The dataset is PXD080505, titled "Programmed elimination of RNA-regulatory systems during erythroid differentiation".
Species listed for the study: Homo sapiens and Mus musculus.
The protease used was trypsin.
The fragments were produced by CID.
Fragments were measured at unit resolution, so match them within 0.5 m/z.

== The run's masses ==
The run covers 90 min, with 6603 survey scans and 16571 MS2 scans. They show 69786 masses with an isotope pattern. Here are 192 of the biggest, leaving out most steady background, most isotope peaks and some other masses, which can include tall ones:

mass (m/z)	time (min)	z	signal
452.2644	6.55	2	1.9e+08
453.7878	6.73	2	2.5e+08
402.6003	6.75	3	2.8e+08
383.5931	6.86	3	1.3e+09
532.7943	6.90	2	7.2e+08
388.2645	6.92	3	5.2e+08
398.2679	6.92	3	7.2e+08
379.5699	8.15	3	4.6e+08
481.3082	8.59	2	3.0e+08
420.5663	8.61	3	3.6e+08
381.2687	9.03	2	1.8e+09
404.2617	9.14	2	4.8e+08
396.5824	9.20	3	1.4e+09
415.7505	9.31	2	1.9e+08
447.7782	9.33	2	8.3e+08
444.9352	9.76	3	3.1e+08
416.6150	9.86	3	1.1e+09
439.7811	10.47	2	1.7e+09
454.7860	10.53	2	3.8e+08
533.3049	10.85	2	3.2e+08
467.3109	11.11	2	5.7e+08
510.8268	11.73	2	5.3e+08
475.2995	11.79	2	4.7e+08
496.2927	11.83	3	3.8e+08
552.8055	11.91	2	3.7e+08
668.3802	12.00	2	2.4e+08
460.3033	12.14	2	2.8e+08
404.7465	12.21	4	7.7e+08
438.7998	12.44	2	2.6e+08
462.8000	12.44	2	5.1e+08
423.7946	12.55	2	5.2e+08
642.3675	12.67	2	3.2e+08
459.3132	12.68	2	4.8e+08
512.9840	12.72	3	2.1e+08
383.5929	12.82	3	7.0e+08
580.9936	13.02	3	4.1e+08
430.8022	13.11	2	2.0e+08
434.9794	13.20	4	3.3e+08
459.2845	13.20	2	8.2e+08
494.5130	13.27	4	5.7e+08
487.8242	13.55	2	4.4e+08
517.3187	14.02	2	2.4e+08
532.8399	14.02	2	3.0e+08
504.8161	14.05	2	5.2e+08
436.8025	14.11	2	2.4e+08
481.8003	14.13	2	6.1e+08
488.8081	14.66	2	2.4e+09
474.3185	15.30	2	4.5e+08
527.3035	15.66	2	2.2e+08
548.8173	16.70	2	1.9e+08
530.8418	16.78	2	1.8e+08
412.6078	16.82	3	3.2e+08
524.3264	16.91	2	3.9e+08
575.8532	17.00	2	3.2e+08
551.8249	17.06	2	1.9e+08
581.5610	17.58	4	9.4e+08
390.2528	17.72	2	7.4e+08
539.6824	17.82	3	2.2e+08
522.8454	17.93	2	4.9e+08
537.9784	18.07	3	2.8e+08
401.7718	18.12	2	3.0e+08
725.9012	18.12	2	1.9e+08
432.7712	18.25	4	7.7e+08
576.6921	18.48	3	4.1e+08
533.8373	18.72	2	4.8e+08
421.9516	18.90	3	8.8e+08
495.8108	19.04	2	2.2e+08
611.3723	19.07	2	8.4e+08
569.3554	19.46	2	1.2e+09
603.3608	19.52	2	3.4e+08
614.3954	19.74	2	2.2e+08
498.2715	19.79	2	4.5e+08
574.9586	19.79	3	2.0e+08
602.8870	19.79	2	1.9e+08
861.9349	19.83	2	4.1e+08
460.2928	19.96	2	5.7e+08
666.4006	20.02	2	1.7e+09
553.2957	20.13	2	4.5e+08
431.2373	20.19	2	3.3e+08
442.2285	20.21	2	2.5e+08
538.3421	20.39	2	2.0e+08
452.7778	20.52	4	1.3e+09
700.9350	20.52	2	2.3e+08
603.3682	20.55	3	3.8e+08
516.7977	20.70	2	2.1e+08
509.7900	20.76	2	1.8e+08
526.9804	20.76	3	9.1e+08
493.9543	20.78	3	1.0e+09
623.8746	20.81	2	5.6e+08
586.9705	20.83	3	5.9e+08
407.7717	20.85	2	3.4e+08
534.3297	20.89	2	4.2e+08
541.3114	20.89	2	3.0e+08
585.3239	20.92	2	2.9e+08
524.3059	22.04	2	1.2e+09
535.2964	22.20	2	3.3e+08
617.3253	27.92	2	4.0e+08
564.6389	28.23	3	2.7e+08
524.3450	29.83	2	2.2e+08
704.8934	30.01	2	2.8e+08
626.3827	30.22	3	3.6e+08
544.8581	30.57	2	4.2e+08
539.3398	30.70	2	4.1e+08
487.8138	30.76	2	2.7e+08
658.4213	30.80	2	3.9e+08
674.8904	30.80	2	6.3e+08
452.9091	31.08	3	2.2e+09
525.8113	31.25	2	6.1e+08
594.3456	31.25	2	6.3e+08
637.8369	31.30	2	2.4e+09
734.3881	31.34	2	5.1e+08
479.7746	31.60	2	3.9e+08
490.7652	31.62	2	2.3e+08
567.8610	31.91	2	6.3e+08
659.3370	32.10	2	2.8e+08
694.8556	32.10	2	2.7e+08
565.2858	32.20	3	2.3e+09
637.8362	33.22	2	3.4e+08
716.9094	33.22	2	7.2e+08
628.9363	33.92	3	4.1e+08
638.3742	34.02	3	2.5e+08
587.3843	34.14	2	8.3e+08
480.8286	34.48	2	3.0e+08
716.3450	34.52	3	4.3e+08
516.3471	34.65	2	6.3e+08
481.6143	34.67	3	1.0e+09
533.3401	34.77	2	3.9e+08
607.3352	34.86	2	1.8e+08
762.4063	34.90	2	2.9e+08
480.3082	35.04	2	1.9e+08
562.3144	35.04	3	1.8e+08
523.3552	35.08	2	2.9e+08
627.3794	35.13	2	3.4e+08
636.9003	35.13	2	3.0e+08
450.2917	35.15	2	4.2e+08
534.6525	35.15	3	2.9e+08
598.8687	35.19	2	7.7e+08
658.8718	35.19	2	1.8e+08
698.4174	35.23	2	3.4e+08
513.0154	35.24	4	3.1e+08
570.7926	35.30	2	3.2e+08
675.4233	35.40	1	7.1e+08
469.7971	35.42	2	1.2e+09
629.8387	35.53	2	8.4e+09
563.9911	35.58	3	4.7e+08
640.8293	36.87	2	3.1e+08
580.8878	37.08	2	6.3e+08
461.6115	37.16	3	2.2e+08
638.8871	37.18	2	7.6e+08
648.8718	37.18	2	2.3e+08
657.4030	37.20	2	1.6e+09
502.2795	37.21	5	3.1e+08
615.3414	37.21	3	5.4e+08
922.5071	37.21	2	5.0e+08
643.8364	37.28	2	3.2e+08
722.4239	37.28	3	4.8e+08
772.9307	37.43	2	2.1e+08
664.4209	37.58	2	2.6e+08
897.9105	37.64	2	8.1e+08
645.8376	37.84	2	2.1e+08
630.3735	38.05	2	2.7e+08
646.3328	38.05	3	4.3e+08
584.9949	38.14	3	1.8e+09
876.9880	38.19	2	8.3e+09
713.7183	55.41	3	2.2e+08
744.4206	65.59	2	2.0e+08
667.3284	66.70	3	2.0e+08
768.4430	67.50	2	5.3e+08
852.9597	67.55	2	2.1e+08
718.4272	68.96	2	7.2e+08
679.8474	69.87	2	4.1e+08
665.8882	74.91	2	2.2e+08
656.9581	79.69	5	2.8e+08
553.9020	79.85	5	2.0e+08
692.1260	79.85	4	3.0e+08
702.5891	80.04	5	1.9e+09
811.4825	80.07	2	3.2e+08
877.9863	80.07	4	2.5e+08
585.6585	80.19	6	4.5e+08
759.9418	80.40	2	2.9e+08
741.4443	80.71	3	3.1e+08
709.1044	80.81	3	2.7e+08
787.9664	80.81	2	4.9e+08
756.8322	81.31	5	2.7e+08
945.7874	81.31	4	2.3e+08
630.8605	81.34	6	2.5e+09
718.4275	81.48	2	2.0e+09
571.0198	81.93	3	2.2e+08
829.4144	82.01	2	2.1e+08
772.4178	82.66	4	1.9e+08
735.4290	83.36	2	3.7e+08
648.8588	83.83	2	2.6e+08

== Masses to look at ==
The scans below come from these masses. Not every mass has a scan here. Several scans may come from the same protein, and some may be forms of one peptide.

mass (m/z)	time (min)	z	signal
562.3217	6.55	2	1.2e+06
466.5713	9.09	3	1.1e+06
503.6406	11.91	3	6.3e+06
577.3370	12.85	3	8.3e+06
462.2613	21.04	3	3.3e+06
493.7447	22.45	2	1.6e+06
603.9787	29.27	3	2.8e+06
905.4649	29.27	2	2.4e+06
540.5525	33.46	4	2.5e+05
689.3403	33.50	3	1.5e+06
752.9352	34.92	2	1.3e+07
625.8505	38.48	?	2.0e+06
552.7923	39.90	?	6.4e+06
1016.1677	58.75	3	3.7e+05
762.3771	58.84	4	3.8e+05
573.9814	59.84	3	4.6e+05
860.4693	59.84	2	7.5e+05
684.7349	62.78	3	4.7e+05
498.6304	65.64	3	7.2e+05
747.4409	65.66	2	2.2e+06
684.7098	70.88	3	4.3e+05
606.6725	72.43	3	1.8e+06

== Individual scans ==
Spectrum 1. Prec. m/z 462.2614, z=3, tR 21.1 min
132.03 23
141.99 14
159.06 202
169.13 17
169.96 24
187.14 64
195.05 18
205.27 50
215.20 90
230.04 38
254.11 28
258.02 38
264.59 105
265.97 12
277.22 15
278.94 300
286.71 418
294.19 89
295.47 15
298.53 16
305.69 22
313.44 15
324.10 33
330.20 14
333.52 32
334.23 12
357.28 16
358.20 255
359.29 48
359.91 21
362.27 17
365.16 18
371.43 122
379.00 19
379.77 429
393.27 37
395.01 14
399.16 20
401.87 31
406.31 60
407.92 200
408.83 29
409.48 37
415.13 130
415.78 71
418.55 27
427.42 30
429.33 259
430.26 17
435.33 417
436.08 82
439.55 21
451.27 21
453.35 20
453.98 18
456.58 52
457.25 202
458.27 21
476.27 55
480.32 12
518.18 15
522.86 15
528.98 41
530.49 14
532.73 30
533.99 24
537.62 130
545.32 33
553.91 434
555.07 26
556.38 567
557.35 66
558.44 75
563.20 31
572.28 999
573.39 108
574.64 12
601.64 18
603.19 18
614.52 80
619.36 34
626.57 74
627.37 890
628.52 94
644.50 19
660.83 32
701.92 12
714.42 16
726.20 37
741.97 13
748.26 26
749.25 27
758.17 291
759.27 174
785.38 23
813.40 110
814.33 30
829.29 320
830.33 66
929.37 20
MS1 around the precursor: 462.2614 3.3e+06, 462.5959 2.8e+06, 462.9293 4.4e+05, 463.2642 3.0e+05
Assignment: (+229.16)-QVVAWHRPY (0.99)
Annotated peaks: 159.06 imm. W, 278.94 y2 or b3++, 286.71 y4++, 358.20 b1, 359.29 b1 13C, 379.77 y5++, 415.13 y6++, 429.33 a2, 435.33 y3, 457.25 b2, 458.27 b2 13C, 553.91 b7++, 556.38 b3, 557.35 b3 13C, 572.28 y4, 573.39 y4 13C, 627.37 b4, 628.52 b4 13C, 813.40 b5, 814.33 b5 13C, 829.29 y6, 830.33 y6 13C

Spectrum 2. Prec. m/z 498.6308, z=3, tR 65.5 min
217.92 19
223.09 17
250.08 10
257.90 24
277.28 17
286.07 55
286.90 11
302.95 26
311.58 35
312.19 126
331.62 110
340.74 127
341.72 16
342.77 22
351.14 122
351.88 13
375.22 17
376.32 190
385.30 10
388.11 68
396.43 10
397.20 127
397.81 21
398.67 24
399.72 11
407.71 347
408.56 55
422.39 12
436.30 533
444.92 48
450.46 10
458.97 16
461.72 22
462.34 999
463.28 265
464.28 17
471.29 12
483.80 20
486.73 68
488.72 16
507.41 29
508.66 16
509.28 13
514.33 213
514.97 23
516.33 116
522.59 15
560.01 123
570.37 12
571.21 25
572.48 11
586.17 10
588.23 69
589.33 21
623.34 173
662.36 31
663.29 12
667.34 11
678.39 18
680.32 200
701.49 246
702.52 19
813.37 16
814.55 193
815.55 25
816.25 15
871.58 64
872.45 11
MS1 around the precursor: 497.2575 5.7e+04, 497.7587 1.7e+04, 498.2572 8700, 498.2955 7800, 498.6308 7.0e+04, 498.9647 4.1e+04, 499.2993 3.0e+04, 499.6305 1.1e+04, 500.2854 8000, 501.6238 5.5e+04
Assignment: (+229.16)-SLSALLGC(+57.02)SK(+229.16) (0.99)
Annotated peaks: 312.19 y3++, 340.74 y4++, 351.14 b5++, 376.32 y1, 397.20 y5++, 407.71 b6++, 436.30 b7++, 444.92 y6-H2O++, 463.28 y2, 464.28 y2 13C, 507.41 b8-H2O++, 516.33 b8++, 560.01 b9++, 588.23 b4, 623.34 y3, 662.36 y4-H2O, 663.29 y4-H2O 13C, 680.32 y4, 701.49 b5, 702.52 b5 13C, 814.55 b6, 815.55 b6 13C, 871.58 b7, 872.45 b7 13C

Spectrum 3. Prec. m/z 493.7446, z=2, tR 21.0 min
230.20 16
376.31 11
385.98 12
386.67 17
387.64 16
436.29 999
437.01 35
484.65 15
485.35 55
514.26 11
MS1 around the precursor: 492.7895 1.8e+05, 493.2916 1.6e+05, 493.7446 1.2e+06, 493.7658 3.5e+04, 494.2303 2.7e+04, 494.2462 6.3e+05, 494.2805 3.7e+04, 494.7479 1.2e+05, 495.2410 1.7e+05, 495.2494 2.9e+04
Assignment: unidentified

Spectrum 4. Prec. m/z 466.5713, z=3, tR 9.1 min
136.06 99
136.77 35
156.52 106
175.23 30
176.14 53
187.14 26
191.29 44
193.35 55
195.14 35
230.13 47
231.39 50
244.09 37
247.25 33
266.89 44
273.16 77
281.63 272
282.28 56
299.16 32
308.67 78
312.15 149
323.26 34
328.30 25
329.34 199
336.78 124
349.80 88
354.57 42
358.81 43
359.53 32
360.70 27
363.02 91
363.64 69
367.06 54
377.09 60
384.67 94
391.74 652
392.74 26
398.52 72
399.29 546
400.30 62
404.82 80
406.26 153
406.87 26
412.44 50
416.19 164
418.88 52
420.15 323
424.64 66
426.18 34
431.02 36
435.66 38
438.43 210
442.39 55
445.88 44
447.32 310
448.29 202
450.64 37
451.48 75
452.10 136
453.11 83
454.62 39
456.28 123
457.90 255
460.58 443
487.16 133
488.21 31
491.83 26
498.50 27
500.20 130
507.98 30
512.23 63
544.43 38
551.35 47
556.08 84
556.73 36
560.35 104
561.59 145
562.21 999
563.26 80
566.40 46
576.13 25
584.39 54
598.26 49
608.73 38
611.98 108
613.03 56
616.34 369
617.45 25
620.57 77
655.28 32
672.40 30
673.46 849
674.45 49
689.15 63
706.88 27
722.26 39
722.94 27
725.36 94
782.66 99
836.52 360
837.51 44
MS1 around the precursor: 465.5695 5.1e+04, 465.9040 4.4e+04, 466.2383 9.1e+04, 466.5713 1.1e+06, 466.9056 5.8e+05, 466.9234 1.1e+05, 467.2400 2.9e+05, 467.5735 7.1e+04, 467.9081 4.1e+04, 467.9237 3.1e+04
Assignment: (+229.16)-SVAEGYYSHR (0.99)
Annotated peaks: 136.06 imm. Y, 156.52 y2++, 175.23 y1, 281.63 y4++, 312.15 y2, 363.02 y5++, 391.74 y6++, 399.29 y3, 400.30 y3 13C, 416.19 b2, 447.32 y7-H2O++, 456.28 y7++, 460.58 precursor-H2O+++, 487.16 b3, 488.21 b3 13C, 500.20 b7++, 562.21 y4, 563.26 y4 13C, 616.34 b4, 617.45 b4 13C, 673.46 b5, 674.45 b5 13C, 725.36 y5, 836.52 b6, 837.51 b6 13C

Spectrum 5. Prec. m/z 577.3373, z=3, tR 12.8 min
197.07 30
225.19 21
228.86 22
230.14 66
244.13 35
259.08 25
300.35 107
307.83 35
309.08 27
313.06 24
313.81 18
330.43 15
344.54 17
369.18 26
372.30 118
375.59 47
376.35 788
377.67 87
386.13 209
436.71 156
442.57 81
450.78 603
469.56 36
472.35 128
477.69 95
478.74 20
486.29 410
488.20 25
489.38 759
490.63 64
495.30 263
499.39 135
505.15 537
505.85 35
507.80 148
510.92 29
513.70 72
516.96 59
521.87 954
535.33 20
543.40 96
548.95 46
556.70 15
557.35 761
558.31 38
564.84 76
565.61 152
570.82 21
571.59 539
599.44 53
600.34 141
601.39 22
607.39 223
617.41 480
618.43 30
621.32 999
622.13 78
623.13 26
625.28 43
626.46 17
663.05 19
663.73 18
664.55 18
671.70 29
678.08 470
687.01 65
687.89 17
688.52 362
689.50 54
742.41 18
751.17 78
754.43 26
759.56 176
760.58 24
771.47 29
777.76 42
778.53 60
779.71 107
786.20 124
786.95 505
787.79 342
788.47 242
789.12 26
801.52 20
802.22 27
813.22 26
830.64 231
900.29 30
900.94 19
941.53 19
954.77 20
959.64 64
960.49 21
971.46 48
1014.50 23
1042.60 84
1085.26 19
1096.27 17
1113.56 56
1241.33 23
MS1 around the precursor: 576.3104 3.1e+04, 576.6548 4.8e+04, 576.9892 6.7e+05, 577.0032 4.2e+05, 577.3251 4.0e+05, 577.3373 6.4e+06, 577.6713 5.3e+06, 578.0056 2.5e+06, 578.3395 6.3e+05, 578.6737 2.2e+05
Assignment: (+229.16)-RQQEEAAAQLK(+229.16) (0.99)
Annotated peaks: 376.35 y1, 386.13 b4++ or b1, 450.78 b5++, 472.35 y2-NH3, 486.29 b6++, 489.38 y2, 521.87 b7++, 557.35 b8++, 571.59 precursor-H2O+++, 599.44 y3-H2O, 617.41 y3, 618.43 y3 13C, 621.32 b9++, 678.08 b10++, 688.52 y4, 689.50 y4 13C, 754.43 b4-NH3, 759.56 y5, 760.58 y5 13C, 771.47 b4, 830.64 y6, 959.64 y7, 960.49 y7 13C, 1042.60 b7, 1113.56 b8

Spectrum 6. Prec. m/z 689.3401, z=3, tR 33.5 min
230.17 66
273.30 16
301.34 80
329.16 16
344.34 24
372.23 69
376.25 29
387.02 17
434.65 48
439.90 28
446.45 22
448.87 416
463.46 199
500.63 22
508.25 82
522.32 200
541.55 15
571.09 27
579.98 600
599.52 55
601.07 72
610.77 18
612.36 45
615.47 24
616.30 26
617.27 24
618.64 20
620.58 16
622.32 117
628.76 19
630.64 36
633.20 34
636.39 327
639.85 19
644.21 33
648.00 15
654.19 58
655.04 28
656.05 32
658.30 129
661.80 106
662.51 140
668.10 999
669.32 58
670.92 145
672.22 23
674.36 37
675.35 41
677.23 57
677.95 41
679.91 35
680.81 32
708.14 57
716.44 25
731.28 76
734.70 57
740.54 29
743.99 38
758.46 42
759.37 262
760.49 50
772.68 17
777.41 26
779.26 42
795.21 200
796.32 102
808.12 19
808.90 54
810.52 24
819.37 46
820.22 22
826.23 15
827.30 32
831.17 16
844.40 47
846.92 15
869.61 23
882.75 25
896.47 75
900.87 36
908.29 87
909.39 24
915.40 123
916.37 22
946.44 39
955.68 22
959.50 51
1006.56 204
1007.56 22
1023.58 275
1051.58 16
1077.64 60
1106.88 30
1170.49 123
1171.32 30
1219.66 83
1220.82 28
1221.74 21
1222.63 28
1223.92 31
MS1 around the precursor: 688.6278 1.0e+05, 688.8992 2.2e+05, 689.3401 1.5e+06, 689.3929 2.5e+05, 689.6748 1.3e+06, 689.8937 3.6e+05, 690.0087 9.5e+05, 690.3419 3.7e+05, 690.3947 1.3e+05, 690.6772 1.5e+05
Assignment: (+229.16)-VVTTEHFDLSQEM(+15.99)ER (0.99)
Annotated peaks: 301.34 a1, 448.87 b6++, 522.32 b7++, 579.98 b8++ or y4, 612.36 b4-H2O, 636.39 b9++, 654.19 y10++, 670.92 b10-H2O++, 679.91 b10++, 708.14 y5, 743.99 b11++, 759.37 b5, 760.49 b5 13C, 795.21 y6, 796.32 y6 13C, 896.47 b6, 908.29 y7, 909.39 y7 13C, 946.44 b14++, 1023.58 y8, 1170.49 y9, 1171.32 y9 13C

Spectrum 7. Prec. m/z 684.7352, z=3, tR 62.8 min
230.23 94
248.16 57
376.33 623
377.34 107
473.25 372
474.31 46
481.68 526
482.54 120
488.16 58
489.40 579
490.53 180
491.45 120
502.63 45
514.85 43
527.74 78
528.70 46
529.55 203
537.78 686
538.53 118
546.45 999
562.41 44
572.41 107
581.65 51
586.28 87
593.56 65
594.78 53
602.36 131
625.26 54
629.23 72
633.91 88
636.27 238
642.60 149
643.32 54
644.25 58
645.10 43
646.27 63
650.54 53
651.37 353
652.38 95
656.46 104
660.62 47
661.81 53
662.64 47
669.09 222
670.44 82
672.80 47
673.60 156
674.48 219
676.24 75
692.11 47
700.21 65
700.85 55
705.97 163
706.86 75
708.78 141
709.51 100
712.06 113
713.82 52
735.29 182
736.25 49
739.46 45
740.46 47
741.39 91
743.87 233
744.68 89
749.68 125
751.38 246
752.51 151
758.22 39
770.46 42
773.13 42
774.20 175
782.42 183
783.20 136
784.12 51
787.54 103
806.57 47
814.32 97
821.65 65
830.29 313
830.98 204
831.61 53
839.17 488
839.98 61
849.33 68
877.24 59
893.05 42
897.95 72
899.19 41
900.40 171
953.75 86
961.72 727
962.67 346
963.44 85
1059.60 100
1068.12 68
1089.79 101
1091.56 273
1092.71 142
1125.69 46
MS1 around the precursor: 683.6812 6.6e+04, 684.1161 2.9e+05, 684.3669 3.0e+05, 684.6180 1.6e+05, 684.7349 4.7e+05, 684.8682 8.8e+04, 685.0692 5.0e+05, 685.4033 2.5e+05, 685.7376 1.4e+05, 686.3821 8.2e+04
Assignment: K(+229.16)TLYNNQPIDFLK(+229.16) (0.90)
Annotated peaks: 230.23 b2++, 376.33 y1, 377.34 y1 13C, 481.68 y6++, 489.40 y2, 490.53 y2 13C, 546.45 b7++, 572.41 b3, 602.36 y8++, 636.27 y3, 651.37 b9++, 708.78 b10++, 735.29 b4, 736.25 b4 13C, 741.39 y10++, 751.38 y4, 752.51 y4 13C, 782.42 b11++, 839.17 b12++, 849.33 b5, 961.72 y6, 962.67 y6 13C, 1089.79 y7, 1091.56 b7, 1092.71 b7 13C

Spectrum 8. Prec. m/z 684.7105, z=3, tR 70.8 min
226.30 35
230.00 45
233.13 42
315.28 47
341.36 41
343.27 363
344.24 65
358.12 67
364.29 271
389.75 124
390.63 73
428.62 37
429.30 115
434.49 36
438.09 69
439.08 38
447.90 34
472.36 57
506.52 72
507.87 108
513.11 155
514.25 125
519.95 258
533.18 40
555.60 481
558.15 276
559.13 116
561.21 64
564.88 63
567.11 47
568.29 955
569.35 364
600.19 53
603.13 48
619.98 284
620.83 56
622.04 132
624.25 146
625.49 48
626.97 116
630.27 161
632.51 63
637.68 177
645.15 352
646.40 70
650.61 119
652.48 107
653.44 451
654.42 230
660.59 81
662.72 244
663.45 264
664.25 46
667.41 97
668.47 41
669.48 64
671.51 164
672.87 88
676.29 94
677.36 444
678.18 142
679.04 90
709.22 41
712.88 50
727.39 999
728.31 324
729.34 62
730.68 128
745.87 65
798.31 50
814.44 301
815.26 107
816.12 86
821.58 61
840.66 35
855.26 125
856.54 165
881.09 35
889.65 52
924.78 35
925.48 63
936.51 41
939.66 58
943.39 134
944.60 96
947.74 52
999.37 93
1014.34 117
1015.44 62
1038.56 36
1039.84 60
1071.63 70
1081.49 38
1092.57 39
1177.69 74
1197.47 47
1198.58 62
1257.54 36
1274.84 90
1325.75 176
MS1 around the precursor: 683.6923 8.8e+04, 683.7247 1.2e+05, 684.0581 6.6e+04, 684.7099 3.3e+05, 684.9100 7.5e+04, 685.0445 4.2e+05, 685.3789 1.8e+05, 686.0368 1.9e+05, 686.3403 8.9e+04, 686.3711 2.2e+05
Assignment: (+229.16)-LPGALPPYAESPPC(+57.02)VVR (0.99)
Annotated peaks: 315.28 a1, 343.27 b1, 364.29 y6++, 389.75 b6++, 472.36 y8++, 507.87 y9++, 519.95 b8++, 555.60 b9++, 568.29 b4, 569.35 b4 13C, 619.98 b10++, 630.27 y5, 637.68 y11++, 653.44 a5, 663.45 b5-H2O or b11++, 677.36 y12-H2O++, 727.39 y6, 728.31 y6 13C, 814.44 y7, 815.26 y7 13C, 855.26 y16++, 925.48 y8-H2O, 939.66 b16++, 943.39 y8, 1038.56 b8, 1177.69 y10, 1325.75 b11

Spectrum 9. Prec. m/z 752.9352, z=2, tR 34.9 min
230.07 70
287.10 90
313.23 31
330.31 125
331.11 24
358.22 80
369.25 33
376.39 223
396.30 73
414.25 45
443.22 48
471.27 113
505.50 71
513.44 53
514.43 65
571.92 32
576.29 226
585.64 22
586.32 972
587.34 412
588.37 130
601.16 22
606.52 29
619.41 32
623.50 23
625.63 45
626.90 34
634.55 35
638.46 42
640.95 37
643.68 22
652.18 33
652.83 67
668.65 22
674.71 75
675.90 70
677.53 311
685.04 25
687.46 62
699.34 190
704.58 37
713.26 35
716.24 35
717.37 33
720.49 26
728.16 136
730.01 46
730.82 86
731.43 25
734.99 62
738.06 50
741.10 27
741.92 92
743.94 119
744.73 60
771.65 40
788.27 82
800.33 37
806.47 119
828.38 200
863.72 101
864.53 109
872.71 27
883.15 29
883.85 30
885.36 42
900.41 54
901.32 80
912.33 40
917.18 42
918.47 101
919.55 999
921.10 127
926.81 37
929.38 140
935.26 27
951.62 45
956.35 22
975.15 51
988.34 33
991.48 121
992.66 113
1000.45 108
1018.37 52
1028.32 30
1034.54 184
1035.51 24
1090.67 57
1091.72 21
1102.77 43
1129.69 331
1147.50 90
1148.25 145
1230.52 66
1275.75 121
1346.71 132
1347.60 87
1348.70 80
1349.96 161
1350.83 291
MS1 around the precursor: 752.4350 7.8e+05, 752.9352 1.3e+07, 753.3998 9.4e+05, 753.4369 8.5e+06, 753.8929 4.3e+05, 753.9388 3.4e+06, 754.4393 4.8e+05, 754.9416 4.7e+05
Assignment: (+229.16)-GALDLETAEK(+229.16) (0.99)
Annotated peaks: 287.10 b1, 330.31 a2, 358.22 b2, 376.39 y1, 443.22 a3, 471.27 b3, 576.29 y3, 586.32 b4, 587.34 b4 13C, 677.53 y4, 699.34 b5, 743.94 precursor-H2O++, 806.47 y5, 828.38 b6, 919.55 y6, 929.38 b7, 1000.45 b8, 1034.54 y7, 1035.51 y7 13C, 1129.69 b9, 1147.50 y8

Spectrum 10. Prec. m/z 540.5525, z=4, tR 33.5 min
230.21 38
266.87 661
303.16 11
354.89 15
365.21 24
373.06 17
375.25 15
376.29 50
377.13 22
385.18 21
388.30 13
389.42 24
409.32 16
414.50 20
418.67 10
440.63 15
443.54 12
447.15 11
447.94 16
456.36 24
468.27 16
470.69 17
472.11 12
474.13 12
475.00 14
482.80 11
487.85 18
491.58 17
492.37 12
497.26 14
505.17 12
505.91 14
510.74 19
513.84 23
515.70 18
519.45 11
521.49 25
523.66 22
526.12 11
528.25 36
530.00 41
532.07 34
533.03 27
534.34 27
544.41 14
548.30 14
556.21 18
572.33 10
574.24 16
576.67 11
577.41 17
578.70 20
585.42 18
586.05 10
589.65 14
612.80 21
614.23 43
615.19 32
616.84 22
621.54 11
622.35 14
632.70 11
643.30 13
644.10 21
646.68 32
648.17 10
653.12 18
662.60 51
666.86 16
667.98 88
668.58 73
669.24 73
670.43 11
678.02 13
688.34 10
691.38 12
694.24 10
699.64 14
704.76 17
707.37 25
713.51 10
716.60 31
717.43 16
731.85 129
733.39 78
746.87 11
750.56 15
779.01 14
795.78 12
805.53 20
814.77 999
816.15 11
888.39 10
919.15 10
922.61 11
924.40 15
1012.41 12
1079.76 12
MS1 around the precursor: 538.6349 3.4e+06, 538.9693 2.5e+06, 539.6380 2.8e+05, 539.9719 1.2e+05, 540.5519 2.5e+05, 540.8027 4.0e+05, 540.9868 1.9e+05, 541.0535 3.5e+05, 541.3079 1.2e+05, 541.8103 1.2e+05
Assignment: no confident match

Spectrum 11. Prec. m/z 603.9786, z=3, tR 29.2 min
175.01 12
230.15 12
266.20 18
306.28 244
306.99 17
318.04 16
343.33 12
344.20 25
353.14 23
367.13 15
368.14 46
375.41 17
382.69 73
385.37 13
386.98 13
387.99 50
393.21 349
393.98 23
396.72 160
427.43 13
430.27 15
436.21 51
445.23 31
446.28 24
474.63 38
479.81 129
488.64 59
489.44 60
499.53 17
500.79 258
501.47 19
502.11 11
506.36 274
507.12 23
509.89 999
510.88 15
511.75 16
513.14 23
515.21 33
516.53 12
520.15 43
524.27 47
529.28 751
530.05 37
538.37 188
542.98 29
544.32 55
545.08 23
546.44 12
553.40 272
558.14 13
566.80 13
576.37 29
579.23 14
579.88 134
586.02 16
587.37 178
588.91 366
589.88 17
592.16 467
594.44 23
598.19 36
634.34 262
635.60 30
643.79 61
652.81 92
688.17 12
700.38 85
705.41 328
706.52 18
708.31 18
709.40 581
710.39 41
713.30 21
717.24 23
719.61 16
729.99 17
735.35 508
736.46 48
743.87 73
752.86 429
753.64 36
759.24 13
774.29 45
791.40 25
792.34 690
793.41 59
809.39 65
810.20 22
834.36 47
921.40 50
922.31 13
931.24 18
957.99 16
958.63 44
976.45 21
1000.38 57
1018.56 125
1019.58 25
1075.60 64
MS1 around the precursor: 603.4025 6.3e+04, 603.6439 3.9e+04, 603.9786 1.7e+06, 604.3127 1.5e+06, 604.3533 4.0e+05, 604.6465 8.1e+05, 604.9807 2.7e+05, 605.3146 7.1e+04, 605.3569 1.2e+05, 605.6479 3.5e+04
Assignment: (+229.16)-GTTSESPSVTQLSMR (0.99)
Annotated peaks: 306.28 y2, 393.21 y3, 396.72 b6++, 445.23 b7++, 479.81 b8-H2O++, 500.79 y9-H2O++, 506.36 y4, 509.89 y9++, 529.28 b9-H2O++, 538.37 b9++, 553.40 y10++, 576.37 b4, 579.88 b10-H2O++, 588.91 b10++, 634.34 y5, 700.38 b12-H2O++, 705.41 b5, 706.52 b5 13C, 709.40 b12++, 735.35 y6, 736.46 y6 13C, 752.86 b13++, 792.34 b6, 793.41 b6 13C, 976.45 b8, 1018.56 y9, 1019.58 y9 13C, 1075.60 b9

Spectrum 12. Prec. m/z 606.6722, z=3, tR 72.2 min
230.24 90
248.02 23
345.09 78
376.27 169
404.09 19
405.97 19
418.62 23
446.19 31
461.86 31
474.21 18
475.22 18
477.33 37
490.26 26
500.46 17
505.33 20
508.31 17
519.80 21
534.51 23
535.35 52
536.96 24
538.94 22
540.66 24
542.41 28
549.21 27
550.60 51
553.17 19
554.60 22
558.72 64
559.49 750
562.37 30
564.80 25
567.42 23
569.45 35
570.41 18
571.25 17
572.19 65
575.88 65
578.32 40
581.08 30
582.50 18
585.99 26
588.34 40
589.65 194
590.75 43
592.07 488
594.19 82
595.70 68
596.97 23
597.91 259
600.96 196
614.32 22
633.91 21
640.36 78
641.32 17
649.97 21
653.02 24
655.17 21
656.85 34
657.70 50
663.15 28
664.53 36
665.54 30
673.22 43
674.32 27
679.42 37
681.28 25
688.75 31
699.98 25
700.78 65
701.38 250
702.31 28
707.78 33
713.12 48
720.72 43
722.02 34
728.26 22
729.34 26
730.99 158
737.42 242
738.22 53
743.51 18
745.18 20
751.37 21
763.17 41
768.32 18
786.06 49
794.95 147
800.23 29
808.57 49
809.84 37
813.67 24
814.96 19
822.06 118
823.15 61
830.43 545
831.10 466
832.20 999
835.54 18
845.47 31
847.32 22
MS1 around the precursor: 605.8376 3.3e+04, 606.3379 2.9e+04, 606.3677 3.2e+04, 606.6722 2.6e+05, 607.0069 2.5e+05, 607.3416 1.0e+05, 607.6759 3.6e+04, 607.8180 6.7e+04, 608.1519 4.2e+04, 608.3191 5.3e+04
Assignment: no peptide assigned

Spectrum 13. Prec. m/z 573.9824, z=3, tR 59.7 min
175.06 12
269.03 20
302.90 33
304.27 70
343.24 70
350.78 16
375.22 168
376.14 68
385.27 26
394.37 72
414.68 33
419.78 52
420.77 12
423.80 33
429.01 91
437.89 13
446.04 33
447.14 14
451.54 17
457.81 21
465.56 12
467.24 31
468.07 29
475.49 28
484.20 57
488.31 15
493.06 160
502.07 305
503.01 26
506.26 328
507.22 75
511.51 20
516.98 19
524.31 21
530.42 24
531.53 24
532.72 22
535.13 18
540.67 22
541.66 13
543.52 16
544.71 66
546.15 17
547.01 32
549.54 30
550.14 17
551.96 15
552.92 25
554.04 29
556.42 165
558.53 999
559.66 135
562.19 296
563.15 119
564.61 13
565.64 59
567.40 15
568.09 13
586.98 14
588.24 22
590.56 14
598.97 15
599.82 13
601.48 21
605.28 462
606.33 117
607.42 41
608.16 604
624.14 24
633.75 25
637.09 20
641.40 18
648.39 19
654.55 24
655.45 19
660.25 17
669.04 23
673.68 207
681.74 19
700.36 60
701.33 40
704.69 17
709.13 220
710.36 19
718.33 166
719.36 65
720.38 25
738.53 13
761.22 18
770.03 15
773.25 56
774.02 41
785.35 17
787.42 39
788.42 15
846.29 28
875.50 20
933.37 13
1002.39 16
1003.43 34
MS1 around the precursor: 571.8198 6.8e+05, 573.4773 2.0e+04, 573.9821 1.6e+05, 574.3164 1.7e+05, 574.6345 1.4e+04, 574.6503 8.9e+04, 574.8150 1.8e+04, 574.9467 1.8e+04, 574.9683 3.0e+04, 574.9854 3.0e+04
Assignment: (+229.16)-LPPYSSQLVMAER (0.99)
Annotated peaks: 304.27 y2, 343.24 b1, 375.22 y3, 423.80 y7++, 429.01 b6-H2O++, 467.24 y8++, 493.06 b7-H2O++, 502.07 b7++, 506.26 y4, 507.22 y4 13C, 558.53 b8++, 588.24 y5-NH3, 605.28 y5, 606.33 y5 13C, 608.16 b9++, 673.68 b10++, 709.13 b11++, 718.33 y6, 719.36 y6 13C, 787.42 b5, 788.42 b5 13C

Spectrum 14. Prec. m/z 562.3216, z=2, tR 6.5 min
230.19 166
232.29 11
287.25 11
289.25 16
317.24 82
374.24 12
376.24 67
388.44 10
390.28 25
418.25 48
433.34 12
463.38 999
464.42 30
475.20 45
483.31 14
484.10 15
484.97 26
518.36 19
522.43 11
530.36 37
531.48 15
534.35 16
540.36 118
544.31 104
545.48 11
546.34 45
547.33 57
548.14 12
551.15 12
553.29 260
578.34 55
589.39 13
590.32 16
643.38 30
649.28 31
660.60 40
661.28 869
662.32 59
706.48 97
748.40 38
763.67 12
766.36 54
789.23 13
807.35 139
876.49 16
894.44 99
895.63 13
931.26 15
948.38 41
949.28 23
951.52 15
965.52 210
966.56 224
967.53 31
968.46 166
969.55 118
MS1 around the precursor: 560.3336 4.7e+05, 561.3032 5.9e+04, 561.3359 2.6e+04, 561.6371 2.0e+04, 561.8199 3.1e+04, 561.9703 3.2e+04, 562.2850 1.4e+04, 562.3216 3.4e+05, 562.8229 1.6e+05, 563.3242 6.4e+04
Assignment: (+229.16)-STGADSK(+229.16) (0.99)
Annotated peaks: 317.24 b1, 376.24 y1, 390.28 a2, 418.25 b2, 463.38 y2, 464.42 y2 13C, 475.20 b3, 546.34 b4, 553.29 precursor-H2O++, 578.34 y3, 643.38 b5-H2O, 649.28 y4, 661.28 b5, 662.32 b5 13C, 706.48 y5, 748.40 b6, 807.35 y6

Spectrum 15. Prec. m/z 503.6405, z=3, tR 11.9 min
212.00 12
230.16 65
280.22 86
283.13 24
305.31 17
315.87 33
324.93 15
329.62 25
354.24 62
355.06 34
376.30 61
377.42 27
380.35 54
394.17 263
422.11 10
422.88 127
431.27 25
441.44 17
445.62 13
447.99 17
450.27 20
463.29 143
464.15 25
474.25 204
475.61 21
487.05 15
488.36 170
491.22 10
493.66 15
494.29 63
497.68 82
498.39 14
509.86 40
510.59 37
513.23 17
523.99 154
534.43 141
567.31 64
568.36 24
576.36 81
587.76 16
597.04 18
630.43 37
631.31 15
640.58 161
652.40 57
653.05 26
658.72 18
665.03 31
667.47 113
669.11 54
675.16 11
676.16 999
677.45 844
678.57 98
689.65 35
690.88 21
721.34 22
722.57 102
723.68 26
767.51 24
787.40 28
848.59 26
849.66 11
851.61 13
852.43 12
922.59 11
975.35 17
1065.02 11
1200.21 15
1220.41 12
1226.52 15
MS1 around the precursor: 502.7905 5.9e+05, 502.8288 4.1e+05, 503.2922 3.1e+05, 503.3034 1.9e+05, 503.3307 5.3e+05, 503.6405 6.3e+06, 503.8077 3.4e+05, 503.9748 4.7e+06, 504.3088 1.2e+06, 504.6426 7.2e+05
Assignment: (+229.16)-K(+229.16)AEGMASK(+229.16) (0.99)
Annotated peaks: 376.30 y1, 394.17 b3++, 422.88 b4++, 463.29 y2, 464.15 y2 13C, 488.36 b5++, 497.68 precursor-H2O+++, 523.99 b6++, 534.43 y3, 567.31 b7++, 630.43 a2, 640.58 b2-H2O, 722.57 y5, 723.68 y5 13C, 787.40 b3

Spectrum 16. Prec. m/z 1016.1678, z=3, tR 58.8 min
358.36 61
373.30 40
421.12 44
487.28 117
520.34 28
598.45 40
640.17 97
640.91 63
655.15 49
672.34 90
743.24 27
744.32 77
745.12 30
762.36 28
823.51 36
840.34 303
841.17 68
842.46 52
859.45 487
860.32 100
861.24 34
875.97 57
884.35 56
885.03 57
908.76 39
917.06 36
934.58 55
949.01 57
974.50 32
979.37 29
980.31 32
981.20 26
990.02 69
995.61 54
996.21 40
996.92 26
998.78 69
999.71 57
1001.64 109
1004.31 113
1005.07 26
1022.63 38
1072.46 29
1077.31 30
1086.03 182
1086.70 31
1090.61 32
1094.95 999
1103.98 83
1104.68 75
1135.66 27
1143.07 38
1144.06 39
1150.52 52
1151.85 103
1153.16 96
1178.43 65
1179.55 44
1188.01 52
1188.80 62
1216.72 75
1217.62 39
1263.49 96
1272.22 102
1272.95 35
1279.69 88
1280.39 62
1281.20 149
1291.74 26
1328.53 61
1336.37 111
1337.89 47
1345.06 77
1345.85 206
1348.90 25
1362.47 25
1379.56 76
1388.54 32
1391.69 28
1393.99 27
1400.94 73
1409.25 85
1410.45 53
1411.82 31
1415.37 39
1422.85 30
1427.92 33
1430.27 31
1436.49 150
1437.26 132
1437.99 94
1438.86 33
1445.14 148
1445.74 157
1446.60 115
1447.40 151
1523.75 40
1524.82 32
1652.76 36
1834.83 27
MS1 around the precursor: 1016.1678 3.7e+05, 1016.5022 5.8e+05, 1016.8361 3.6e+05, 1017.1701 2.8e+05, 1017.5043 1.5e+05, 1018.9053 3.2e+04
Assignment: (+229.16)-QEQEDYQEMLQSLAQRPAPANTNR (0.99)
Annotated peaks: 358.36 b1, 487.28 b2, 672.34 y6, 744.32 b4, 840.34 y8, 841.17 y8 13C, 859.45 b5, 860.32 b5 13C, 949.01 y17++, 1004.31 y18-H2O++ or b6-H2O, 1086.03 y19-NH3++ or y19-H2O++, 1094.95 y19++ or b16-H2O++, 1103.98 b16++, 1150.52 b7, 1216.72 y21++, 1263.49 b20-H2O++ or b20-NH3++, 1272.22 b20++, 1279.69 b8, 1291.74 y12-NH3, 1336.37 y23-H2O++, 1345.06 y23++, 1436.49 b23++, 1834.83 b13-NH3

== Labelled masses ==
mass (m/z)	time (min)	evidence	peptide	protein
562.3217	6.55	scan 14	(+229.16)-STGADSK(+229.16)	Nomo1
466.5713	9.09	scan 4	(+229.16)-SVAEGYYSHR	Casp6
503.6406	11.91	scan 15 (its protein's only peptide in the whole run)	(+229.16)-K(+229.16)AEGMASK(+229.16)	Ttf2 (rests on one peptide)
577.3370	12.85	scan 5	(+229.16)-RQQEEAAAQLK(+229.16)	Upf2
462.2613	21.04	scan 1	(+229.16)-QVVAWHRPY	HERC1
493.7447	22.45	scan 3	not assigned	-
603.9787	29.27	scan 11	(+229.16)-GTTSESPSVTQLSMR	Ncoa7
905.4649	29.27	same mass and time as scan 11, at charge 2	(+229.16)-GTTSESPSVTQLSMR	Ncoa7
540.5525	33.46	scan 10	not assigned	-
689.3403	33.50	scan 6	(+229.16)-VVTTEHFDLSQEM(+15.99)ER	Ankrd13a
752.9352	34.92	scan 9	(+229.16)-GALDLETAEK(+229.16)	Ncoa7
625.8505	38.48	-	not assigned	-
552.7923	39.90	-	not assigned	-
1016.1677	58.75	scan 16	(+229.16)-QEQEDYQEMLQSLAQRPAPANTNR	Upf2
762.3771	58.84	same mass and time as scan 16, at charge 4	(+229.16)-QEQEDYQEMLQSLAQRPAPANTNR	Upf2
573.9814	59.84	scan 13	(+229.16)-LPPYSSQLVMAER	HERC1
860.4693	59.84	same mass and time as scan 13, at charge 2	(+229.16)-LPPYSSQLVMAER	HERC1
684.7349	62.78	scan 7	K(+229.16)TLYNNQPIDFLK(+229.16)	Blmh
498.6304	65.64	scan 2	(+229.16)-SLSALLGC(+57.02)SK(+229.16)	HERC1
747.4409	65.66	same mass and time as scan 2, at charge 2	(+229.16)-SLSALLGC(+57.02)SK(+229.16)	HERC1
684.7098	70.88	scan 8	(+229.16)-LPGALPPYAESPPC(+57.02)VVR	gag-pol
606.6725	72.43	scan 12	not assigned	-

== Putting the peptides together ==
- Scans 1, 2 and 13: 3 peptides of Probable E3 ubiquitin-protein ligase HERC1 (HERC1, Q15751, Homo sapiens). These scans cover residues 741-749, 2518-2527 and 4817-4829 of its 4861 residues.
- Scans 5 and 16: 2 peptides of Regulator of nonsense transcripts 2 (Upf2, A2AT37). These scans cover residues 111-121 and 1220-1243 of its 1269 residues.
- Scans 9 and 11: 2 peptides of Nuclear receptor coactivator 7 (Ncoa7, Q6DFV7). These scans cover residues 384-398 and 478-487 of its 943 residues.